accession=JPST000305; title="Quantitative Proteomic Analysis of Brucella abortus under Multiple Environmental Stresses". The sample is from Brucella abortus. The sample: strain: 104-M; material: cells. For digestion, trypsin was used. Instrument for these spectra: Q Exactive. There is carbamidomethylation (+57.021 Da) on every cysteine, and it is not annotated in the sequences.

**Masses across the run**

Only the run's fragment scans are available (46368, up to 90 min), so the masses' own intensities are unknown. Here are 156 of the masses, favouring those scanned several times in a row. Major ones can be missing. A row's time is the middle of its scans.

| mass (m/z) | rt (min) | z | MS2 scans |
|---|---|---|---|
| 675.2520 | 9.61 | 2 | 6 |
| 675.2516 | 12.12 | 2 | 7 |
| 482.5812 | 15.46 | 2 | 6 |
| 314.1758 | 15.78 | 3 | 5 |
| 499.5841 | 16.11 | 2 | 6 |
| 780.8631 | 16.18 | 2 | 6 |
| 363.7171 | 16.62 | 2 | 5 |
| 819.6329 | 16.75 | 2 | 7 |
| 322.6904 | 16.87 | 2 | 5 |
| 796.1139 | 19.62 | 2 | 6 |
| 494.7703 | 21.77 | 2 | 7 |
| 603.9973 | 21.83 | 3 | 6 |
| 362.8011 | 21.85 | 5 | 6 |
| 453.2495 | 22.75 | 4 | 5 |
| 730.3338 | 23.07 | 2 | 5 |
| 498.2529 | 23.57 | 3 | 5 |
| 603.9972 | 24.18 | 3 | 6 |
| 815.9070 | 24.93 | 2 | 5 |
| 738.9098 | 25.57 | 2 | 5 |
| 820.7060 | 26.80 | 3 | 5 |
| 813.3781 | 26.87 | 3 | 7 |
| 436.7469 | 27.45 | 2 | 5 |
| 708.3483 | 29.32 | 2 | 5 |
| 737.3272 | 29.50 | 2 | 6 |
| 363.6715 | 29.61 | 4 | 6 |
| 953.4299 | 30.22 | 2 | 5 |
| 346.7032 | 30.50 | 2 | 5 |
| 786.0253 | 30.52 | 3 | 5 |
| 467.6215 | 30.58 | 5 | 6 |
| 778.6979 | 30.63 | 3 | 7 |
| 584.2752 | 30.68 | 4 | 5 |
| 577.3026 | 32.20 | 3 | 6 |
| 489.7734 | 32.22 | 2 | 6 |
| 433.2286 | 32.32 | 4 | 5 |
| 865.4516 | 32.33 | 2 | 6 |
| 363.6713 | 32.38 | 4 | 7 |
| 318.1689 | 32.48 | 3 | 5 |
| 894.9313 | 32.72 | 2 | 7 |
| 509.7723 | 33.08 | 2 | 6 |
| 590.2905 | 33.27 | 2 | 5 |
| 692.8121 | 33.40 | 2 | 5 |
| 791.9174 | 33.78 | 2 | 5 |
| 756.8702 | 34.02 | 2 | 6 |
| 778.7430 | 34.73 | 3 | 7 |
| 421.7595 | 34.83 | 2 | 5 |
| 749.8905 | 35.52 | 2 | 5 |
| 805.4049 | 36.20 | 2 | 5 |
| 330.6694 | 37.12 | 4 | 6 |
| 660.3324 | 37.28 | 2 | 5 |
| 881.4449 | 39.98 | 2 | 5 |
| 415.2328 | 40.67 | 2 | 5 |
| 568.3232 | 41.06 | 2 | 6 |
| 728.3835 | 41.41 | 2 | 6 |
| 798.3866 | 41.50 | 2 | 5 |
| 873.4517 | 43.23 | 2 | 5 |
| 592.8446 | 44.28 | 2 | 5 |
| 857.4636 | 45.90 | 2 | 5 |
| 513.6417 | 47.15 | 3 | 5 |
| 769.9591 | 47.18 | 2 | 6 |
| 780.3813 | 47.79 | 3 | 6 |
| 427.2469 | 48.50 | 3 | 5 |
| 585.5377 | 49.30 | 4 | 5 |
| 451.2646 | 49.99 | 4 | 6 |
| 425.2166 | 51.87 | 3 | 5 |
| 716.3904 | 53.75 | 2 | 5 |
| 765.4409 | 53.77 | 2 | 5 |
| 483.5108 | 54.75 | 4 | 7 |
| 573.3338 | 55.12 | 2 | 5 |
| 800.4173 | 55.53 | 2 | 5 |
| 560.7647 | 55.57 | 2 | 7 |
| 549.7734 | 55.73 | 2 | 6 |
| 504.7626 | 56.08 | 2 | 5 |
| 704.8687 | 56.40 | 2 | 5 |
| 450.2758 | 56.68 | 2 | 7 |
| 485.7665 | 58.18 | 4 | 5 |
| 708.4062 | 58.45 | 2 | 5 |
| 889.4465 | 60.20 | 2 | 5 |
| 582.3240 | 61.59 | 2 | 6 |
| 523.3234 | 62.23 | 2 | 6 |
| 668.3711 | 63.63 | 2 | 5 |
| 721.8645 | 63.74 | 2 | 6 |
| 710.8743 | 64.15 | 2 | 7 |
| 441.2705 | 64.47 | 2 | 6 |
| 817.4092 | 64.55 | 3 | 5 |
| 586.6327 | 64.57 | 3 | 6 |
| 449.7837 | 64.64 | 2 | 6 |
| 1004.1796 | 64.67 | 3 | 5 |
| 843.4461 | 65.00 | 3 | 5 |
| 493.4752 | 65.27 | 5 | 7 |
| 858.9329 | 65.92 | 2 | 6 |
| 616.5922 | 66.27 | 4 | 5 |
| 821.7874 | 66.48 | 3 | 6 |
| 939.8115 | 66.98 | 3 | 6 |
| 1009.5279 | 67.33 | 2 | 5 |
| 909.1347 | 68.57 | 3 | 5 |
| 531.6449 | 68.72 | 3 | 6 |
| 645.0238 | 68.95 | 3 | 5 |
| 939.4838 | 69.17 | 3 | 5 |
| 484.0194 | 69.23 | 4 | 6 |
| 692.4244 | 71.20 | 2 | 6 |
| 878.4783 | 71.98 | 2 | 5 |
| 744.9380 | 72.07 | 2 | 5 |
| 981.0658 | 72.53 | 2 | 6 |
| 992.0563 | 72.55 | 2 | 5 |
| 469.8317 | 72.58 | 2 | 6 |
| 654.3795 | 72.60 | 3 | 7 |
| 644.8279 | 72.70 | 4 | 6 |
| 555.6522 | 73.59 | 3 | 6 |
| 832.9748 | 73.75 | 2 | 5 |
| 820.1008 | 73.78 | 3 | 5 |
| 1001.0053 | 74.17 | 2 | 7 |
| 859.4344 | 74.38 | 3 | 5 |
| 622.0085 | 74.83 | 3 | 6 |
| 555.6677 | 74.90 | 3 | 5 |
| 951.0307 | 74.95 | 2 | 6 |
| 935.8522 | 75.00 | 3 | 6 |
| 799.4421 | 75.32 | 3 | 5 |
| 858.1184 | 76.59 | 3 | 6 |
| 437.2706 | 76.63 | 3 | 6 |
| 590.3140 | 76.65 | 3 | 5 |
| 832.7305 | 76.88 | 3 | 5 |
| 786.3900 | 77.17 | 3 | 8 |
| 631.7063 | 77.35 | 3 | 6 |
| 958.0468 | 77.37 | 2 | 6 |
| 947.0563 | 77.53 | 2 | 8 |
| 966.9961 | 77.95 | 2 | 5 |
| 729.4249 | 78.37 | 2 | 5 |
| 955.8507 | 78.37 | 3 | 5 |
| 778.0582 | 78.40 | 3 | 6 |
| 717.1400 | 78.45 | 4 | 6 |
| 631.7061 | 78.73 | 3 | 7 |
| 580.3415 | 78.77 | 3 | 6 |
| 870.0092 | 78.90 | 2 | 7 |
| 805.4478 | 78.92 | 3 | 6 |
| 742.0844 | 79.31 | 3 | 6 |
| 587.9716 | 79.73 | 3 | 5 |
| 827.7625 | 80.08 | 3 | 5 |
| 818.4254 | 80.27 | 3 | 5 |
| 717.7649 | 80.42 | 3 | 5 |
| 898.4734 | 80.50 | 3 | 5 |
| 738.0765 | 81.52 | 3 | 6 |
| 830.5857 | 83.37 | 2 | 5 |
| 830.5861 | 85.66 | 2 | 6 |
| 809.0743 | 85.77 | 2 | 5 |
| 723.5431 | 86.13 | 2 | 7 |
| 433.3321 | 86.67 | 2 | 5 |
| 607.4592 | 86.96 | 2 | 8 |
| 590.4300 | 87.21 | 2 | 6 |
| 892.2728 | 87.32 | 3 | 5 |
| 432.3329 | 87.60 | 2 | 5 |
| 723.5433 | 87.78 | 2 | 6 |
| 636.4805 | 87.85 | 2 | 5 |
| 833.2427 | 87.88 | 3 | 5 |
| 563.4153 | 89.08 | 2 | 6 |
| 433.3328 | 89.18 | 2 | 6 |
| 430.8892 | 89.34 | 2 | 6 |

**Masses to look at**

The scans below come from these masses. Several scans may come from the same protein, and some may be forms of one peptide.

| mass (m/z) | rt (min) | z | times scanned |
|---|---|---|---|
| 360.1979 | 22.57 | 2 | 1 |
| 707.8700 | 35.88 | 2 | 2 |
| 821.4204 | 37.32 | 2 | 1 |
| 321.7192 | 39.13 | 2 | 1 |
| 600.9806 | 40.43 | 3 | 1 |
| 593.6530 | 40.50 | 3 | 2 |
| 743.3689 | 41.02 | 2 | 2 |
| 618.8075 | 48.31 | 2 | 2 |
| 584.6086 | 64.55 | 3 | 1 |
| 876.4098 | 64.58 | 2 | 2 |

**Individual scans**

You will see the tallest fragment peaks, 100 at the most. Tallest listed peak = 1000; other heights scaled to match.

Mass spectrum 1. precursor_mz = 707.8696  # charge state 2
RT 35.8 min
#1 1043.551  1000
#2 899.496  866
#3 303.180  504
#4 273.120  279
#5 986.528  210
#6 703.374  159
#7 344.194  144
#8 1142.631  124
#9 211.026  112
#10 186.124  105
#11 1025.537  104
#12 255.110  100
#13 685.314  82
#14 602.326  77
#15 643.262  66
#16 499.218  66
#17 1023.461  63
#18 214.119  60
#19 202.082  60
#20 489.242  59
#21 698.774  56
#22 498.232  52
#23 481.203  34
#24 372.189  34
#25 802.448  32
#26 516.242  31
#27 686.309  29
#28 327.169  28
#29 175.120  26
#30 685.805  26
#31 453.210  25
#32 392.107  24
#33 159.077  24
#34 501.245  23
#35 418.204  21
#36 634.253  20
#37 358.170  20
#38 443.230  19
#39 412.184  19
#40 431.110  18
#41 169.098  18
Candidates, best first:
#1 ASNVGSPVTLADQR [99%]
From: Septum site-determining protein MinD (minD, Q577D4)
Marked peaks:
175.120,y1
303.180,y2
418.204,y3
489.242,y4
602.326,y5
703.374,y6
802.448,y7
899.496,y8
986.528,y9
1043.551,y10
1142.631,y11
159.077,b2
273.120,b3
372.189,b4
516.242,b6
1025.537,y10-H2O
255.110,b3-H2O
412.184,b5-NH3
498.232,b6-H2O
499.218,b6-NH3
344.194,a4
186.124,internal NV-CO
202.082,internal SN
214.119,internal NV
358.170,internal SNVG

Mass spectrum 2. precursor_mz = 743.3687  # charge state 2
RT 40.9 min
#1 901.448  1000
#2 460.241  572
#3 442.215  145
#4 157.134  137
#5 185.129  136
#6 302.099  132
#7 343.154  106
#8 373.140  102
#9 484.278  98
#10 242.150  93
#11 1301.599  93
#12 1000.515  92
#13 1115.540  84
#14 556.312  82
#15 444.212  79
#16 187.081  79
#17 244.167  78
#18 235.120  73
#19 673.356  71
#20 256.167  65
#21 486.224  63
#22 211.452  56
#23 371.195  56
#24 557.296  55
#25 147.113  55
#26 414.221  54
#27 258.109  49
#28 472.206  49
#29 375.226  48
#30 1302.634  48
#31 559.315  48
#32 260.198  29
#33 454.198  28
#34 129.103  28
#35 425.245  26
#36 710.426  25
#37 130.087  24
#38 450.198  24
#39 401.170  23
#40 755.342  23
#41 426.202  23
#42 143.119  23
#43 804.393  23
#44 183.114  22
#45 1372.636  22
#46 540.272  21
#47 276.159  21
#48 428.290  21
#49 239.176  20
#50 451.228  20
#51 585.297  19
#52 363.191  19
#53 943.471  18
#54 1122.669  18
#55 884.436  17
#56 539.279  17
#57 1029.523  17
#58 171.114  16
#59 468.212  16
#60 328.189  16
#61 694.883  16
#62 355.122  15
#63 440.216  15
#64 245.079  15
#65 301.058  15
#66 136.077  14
Candidates, best first:
#1 LAGEDVPMNVPSEK [99%]
From: Septum site-determining protein MinD (minD, Q577D4)
Marked peaks:
147.113,y1
276.159,y2
363.191,y3
460.241,y4
559.315,y5
673.356,y6
804.393,y7
901.448,y8
451.228,y8²⁺
1000.515,y9
1115.540,y10
1301.599,y12
1372.636,y13
185.129,b2
242.150,b3
371.195,b4
486.224,b5
585.297,b6
129.103,y1-H2O
130.087,y1-NH3
442.215,y8-H2O²⁺
468.212,b5-H2O
157.134,a2
557.296,a6
245.079,internal ED
258.109,internal AGE
302.099,internal GED
373.140,internal AGED
401.170,internal GEDV

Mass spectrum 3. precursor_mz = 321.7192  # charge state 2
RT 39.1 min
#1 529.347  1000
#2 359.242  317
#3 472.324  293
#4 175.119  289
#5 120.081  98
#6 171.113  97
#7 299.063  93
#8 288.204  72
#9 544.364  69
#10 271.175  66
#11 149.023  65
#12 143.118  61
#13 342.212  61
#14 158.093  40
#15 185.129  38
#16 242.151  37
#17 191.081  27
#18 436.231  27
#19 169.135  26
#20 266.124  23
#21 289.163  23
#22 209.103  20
Candidates, best first: no peptide assigned

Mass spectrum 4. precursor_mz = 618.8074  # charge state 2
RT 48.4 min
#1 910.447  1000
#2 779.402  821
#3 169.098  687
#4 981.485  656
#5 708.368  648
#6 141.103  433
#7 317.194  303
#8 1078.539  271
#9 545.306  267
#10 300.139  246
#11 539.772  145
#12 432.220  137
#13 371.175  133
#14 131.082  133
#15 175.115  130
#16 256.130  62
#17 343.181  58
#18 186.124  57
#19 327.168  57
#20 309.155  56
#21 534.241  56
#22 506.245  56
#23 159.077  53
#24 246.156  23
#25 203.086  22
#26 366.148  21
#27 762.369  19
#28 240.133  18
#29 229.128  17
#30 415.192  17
Candidates, best first:
#1 SAPAMAYLDAAR [99%]
From: Septum site-determining protein MinD (minD, Q577D4)
Marked peaks:
246.156,y2
317.194,y3
432.220,y4
545.306,y5
708.368,y6
779.402,y7
910.447,y8
981.485,y9
1078.539,y10
539.772,y10²⁺
159.077,b2
256.130,b3
327.168,b4
229.128,y2-NH3
415.192,y4-NH3
309.155,b4-H2O
131.082,a2
141.103,internal AP-CO
169.098,internal AP
203.086,internal AM
240.133,internal APA
300.139,internal PAM
366.148,internal MAY
371.175,internal APAM
534.241,internal PAMAY

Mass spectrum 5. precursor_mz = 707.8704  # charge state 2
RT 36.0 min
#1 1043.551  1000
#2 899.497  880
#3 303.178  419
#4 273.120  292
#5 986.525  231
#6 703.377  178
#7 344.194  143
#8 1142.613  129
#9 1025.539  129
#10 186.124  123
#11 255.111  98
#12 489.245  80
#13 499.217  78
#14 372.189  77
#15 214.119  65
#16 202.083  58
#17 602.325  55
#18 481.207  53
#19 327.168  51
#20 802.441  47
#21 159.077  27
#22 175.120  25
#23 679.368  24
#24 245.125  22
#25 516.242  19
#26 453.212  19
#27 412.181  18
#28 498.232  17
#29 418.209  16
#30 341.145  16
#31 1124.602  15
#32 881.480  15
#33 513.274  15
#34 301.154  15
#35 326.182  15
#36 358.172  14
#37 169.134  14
The same precursor as scan 1 and at about the same time. Shared peaks include scan 1's y4, y5, y6, y7, y8, y9, y10 and y11.
Candidates, best first:
#1 ASNVGSPVTLADQR [99%]
From: Septum site-determining protein MinD (minD, Q577D4)
Marked peaks:
175.120,y1
303.178,y2
418.209,y3
489.245,y4
602.325,y5
703.377,y6
802.441,y7
899.497,y8
986.525,y9
1043.551,y10
1142.613,y11
159.077,b2
273.120,b3
372.189,b4
516.242,b6
881.480,y8-H2O
1025.539,y10-H2O
513.274,y10-H2O²⁺
1124.602,y11-H2O
255.111,b3-H2O
412.181,b5-NH3
498.232,b6-H2O
499.217,b6-NH3
245.125,a3
344.194,a4
186.124,internal NV-CO
202.083,internal SN
214.119,internal NV
301.154,internal SNV
358.172,internal SNVG

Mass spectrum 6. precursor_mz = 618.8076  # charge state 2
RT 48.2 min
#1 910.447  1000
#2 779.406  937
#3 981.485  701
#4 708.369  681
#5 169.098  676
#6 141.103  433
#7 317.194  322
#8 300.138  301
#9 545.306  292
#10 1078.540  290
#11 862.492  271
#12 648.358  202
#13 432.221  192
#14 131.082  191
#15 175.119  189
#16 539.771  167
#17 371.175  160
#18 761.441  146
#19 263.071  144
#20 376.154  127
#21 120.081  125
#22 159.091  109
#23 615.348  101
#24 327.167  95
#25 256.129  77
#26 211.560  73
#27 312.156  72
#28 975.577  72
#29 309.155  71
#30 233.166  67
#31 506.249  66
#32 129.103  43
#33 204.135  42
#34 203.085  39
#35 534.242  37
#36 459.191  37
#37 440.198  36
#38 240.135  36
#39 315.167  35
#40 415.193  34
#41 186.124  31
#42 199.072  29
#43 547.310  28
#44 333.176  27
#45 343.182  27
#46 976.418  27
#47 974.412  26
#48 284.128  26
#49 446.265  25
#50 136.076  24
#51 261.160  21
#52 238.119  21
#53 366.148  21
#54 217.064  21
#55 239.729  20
Same precursor as scan 4 and at about the same time. Shared peaks include scan 4's y4, y5, y6, y7, y8, y9, y10 and y10²⁺.
Candidates, best first:
#1 SAPAMAYLDAAR [99%]
From: Septum site-determining protein MinD (minD, Q577D4)
Marked peaks:
175.119,y1
317.194,y3
432.221,y4
545.306,y5
708.369,y6
779.406,y7
910.447,y8
981.485,y9
1078.540,y10
539.771,y10²⁺
256.129,b3
327.167,b4
415.193,y4-NH3
238.119,b3-H2O
309.155,b4-H2O
440.198,b5-H2O
131.082,a2
141.103,internal AP-CO
169.098,internal AP
203.085,internal AM
240.135,internal APA
300.138,internal PAM
366.148,internal MAY
371.175,internal APAM
534.242,internal PAMAY
136.076,imm(Y)
Further peaks fit a co-eluting peptide: M[Oxidation]DLTITTLEGK (2+, m/z 619.32): y2 204.135, b2 263.071, y3 333.176, b3 376.154, y4 446.265, y5 547.310, y6 648.358, y7 761.441, y8 862.492, y9 975.577

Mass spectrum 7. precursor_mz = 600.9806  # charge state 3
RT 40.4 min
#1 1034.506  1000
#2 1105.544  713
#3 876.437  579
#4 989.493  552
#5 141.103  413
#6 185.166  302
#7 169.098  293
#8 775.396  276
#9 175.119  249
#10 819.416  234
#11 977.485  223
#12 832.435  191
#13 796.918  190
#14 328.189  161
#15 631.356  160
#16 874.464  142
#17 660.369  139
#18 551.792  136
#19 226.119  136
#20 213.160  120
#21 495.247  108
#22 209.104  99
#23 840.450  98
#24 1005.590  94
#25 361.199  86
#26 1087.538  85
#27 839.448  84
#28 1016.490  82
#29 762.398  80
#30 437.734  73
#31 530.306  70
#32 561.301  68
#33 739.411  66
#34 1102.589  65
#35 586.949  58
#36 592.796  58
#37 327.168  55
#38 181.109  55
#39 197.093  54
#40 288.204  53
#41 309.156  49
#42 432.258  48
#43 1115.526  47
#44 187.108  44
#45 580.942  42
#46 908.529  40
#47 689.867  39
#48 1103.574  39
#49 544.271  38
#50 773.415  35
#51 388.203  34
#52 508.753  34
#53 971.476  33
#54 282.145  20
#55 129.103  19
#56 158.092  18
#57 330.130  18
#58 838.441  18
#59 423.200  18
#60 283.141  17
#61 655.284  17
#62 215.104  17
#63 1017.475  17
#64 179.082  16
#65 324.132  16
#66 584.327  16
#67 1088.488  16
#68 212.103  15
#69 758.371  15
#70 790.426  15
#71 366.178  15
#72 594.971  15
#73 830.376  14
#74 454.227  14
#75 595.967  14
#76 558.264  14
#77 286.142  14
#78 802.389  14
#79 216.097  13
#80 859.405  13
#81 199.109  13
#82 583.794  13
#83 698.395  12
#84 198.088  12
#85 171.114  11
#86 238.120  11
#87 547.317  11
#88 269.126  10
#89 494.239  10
Candidates, best first:
#1 HADVAVVVTNPEVSSVR, carrying a sodium ion in place of a proton (+21.982 Da) at an undetermined site [90%]
From: Septum site-determining protein MinD (minD, Q577D4)
Marked peaks:
175.119,y1
547.317,y5
689.867,y13²⁺
739.411,y14²⁺
796.918,y15²⁺
832.435,y16²⁺
209.104,b2
324.132,b3
423.200,b4
212.103,b4²⁺
494.239,b5
1103.574,b11
158.092,y1-NH3
989.493,b10-NH3
181.109,a2
594.971,prec-H2O³⁺
286.142,internal ADV

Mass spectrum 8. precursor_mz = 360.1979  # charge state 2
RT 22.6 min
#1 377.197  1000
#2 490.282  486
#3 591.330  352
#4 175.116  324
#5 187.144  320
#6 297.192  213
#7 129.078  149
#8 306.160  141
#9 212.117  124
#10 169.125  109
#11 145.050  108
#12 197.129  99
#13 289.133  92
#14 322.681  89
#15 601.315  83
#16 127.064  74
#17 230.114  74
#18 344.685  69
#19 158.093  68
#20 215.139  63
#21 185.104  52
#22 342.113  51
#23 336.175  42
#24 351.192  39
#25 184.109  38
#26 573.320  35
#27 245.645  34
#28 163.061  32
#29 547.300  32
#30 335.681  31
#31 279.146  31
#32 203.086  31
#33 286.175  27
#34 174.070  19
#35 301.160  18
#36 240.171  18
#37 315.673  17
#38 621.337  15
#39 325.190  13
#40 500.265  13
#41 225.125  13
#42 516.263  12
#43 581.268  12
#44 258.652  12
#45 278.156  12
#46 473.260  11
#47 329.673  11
Candidates, best first:
#1 GATLAMR [99%]
From: Septum site-determining protein MinD (minD, Q577D4)
Marked peaks:
306.160,y2
377.197,y3
490.282,y4
245.645,y4²⁺
591.330,y5
230.114,b3
158.093,y1-NH3
289.133,y2-NH3
473.260,y4-NH3
573.320,y5-H2O
322.681,y6-H2O²⁺
325.190,b4-H2O
351.192,prec-H2O²⁺
187.144,internal TL-CO
197.129,internal TL-H2O
203.086,internal AM
215.139,internal TL
286.175,internal ATL

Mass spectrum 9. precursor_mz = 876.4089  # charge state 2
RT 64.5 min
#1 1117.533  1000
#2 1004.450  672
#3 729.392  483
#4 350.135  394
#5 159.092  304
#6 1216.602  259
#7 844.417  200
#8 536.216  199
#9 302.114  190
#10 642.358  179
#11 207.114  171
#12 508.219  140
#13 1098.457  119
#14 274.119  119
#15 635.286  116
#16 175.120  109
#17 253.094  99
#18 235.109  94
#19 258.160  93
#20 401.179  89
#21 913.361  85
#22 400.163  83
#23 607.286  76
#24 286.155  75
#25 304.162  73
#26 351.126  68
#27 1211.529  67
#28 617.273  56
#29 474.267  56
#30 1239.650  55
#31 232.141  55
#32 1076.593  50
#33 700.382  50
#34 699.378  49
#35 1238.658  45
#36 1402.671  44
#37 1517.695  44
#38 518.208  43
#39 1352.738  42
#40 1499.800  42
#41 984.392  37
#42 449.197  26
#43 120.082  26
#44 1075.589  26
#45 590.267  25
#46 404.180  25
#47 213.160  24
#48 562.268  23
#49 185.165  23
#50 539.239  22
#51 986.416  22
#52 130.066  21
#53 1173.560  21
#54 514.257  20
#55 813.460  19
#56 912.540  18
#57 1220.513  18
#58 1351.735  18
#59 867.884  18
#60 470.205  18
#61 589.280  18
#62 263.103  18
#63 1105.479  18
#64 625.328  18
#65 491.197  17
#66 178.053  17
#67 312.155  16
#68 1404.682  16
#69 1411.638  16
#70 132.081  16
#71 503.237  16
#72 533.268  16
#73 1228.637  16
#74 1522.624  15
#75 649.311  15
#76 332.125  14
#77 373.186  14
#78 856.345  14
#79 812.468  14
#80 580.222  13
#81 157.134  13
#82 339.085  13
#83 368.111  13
Candidates, best first:
#1 SFDWVICDSPAGIER [99%]
From: Septum site-determining protein MinD (minD, Q577D4)
Marked peaks:
175.120,y1
304.162,y2
474.267,y4
642.358,y6
729.392,y7
844.417,y8
1004.450,y9
1117.533,y10
1216.602,y11
1402.671,y12
1517.695,y13
235.109,b2
350.135,b3
536.216,b4
635.286,b5
286.155,y2-H2O
625.328,y6-NH3
332.125,b3-H2O
518.208,b4-H2O
617.273,b5-H2O
207.114,a2
508.219,a4
607.286,a5
185.165,internal VI-CO
213.160,internal VI
263.103,internal FD
274.119,internal DW-CO
302.114,internal DW
120.082,imm(F)
159.092,imm(W)

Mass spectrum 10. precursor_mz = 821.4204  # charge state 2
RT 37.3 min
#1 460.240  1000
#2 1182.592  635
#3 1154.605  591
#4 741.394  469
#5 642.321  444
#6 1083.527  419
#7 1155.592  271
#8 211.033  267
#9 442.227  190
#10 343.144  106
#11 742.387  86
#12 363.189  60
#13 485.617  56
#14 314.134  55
Relative to scan 2, the neutral mass is about 156.10 Da heavier. Recurring here: scan 2's y3 and y4. Moved by the same mass: scan 2's b5 to 642.321 (b6 here), b6 to 741.394 (b7 here).
Candidates, best first:
#1 RLAGEDVPMNVPSEK [90%]
From: Septum site-determining protein MinD (minD, Q577D4)
Marked peaks:
363.189,y3
460.240,y4
642.321,b6
741.394,b7
1083.527,b10
1182.592,b11
442.227,y4-H2O
1154.605,a11
314.134,internal PSE
343.144,internal PMN

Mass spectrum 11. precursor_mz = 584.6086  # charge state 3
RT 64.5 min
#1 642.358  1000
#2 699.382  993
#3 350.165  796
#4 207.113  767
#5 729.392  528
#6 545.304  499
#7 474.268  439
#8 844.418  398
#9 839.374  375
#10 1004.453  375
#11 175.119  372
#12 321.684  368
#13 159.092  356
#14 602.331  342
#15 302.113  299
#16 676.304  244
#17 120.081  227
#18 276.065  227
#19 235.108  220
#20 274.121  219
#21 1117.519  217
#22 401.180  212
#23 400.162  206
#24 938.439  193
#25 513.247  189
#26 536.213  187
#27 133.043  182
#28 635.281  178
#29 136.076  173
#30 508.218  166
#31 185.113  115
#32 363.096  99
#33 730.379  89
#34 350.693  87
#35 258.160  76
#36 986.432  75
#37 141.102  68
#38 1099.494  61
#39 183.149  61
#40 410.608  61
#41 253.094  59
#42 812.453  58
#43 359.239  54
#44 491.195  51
Same neutral mass as scan 9, at another charge and at about the same time. Shared peaks include that scan's b5, y1, y4, y6, y7, y8, y9 and y10.
Candidates, best first:
#1 SFDWVICDSPAGIER [99%]
From: Septum site-determining protein MinD (minD, Q577D4)
Marked peaks:
175.119,y1
474.268,y4
545.304,y5
642.358,y6
321.684,y6²⁺
729.392,y7
844.418,y8
1004.453,y9
1117.519,y10
235.108,b2
536.213,b4
635.281,b5
986.432,y9-H2O
207.113,a2
508.218,a4
274.121,internal IC
276.065,internal CD
302.113,internal DW
363.096,internal CDS
401.180,internal DWV
120.081,imm(F)
133.043,imm(C(cam))
159.092,imm(W)

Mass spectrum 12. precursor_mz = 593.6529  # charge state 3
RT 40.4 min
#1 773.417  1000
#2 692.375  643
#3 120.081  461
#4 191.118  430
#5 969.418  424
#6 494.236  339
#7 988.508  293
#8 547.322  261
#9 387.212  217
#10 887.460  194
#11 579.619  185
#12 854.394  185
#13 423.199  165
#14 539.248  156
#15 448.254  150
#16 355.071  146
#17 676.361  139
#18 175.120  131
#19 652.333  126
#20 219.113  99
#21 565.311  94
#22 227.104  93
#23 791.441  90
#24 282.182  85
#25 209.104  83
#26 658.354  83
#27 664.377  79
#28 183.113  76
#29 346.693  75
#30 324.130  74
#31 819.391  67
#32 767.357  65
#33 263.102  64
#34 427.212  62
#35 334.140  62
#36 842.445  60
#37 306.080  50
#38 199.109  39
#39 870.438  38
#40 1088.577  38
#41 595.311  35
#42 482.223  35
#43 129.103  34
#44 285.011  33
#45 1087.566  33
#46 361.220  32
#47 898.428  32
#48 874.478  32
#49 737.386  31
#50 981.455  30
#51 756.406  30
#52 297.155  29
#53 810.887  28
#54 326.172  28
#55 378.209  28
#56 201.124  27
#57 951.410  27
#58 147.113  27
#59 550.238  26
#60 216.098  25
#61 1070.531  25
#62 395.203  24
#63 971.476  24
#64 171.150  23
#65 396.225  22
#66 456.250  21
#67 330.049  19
Compared with scan 7, the neutral mass is about 21.98 Da lighter. Recurring here: scan 7's b2, b3, b4, b5, y1 and y5.
Candidates, best first:
#1 HADVAVVVTNPEVSSVR [99%]
From: Septum site-determining protein MinD (minD, Q577D4)
Marked peaks:
175.120,y1
361.220,y3
448.254,y4
547.322,y5
676.361,y6
773.417,y7
387.212,y7²⁺
887.460,y8
988.508,y9
1087.566,y10
209.104,b2
324.130,b3
423.199,b4
494.236,b5
297.155,b6²⁺
692.375,b7
346.693,b7²⁺
791.441,b8
396.225,b8²⁺
658.354,y6-H2O
378.209,y7-H2O²⁺
870.438,y8-NH3
971.476,y9-NH3
874.478,b9-H2O
395.203,a4
664.377,a7
183.113,internal VT-H2O
199.109,internal PE-CO
201.124,internal VT
216.098,internal TN
227.104,internal PE
326.172,internal PEV
1088.577,y10+i
Further peaks fit a co-eluting peptide: AFDSDLGGYDK (2+, m/z 594.27): y1 147.113, b2 219.113, b3 334.140, y4 482.223, y5 539.248, y6 652.333, y7 767.357, y8 854.394, y9 969.418

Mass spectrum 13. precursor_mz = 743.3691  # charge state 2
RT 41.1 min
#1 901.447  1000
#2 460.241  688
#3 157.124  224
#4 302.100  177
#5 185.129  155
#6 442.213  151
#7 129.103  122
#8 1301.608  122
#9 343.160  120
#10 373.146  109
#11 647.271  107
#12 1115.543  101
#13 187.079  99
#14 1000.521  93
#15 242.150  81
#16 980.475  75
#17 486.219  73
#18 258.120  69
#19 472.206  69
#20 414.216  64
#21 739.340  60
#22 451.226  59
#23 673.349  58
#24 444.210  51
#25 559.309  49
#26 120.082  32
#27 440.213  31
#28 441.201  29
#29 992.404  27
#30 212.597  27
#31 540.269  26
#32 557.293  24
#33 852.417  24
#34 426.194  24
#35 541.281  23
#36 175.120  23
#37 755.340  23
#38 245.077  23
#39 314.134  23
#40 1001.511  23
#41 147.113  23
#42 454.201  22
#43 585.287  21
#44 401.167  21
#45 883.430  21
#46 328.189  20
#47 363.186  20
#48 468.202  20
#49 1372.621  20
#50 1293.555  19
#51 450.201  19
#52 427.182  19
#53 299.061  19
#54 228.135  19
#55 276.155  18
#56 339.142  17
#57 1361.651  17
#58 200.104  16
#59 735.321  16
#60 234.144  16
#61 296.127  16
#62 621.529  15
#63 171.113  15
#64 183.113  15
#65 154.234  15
Same precursor as scan 2 and at about the same time. Shared peaks include that scan's y4, y5, y6, y8, y8²⁺, y9, y10 and y12.
Candidates, best first:
#1 LAGEDVPMNVPSEK [99%]
From: Septum site-determining protein MinD (minD, Q577D4)
Marked peaks:
147.113,y1
276.155,y2
363.186,y3
460.241,y4
559.309,y5
673.349,y6
901.447,y8
451.226,y8²⁺
1000.521,y9
1115.543,y10
1301.608,y12
185.129,b2
242.150,b3
486.219,b5
585.287,b6
129.103,y1-H2O
883.430,y8-H2O
557.293,a6
245.077,internal ED
302.100,internal GED
314.134,internal PSE
401.167,internal GEDV
441.201,internal EDVP
442.213,internal VPMN

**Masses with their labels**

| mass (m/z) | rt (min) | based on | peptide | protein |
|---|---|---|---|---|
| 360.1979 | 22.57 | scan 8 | GATLAMR | minD |
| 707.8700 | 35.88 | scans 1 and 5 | ASNVGSPVTLADQR | minD |
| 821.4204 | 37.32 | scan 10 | RLAGEDVPMNVPSEK | minD |
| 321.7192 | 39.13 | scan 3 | not assigned | - |
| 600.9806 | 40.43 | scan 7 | HADVAVVVTNPEVSSVR and a sodium ion in place of a proton (+21.982 Da), position not fixed by the fragments | minD |
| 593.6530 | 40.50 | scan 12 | HADVAVVVTNPEVSSVR | minD |
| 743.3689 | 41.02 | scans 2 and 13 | LAGEDVPMNVPSEK | minD |
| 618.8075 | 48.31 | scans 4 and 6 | SAPAMAYLDAAR | minD |
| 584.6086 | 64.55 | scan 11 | SFDWVICDSPAGIER | minD |
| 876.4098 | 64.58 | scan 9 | SFDWVICDSPAGIER | minD |

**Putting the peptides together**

- Scans 1, 2, 4, 5, 6, 7, 8, 9, 10, 11, 12 and 13: 7 peptides of Septum site-determining protein MinD (minD, Q577D4). These scans cover residues 112-150 and 218-258 of its 271 residues.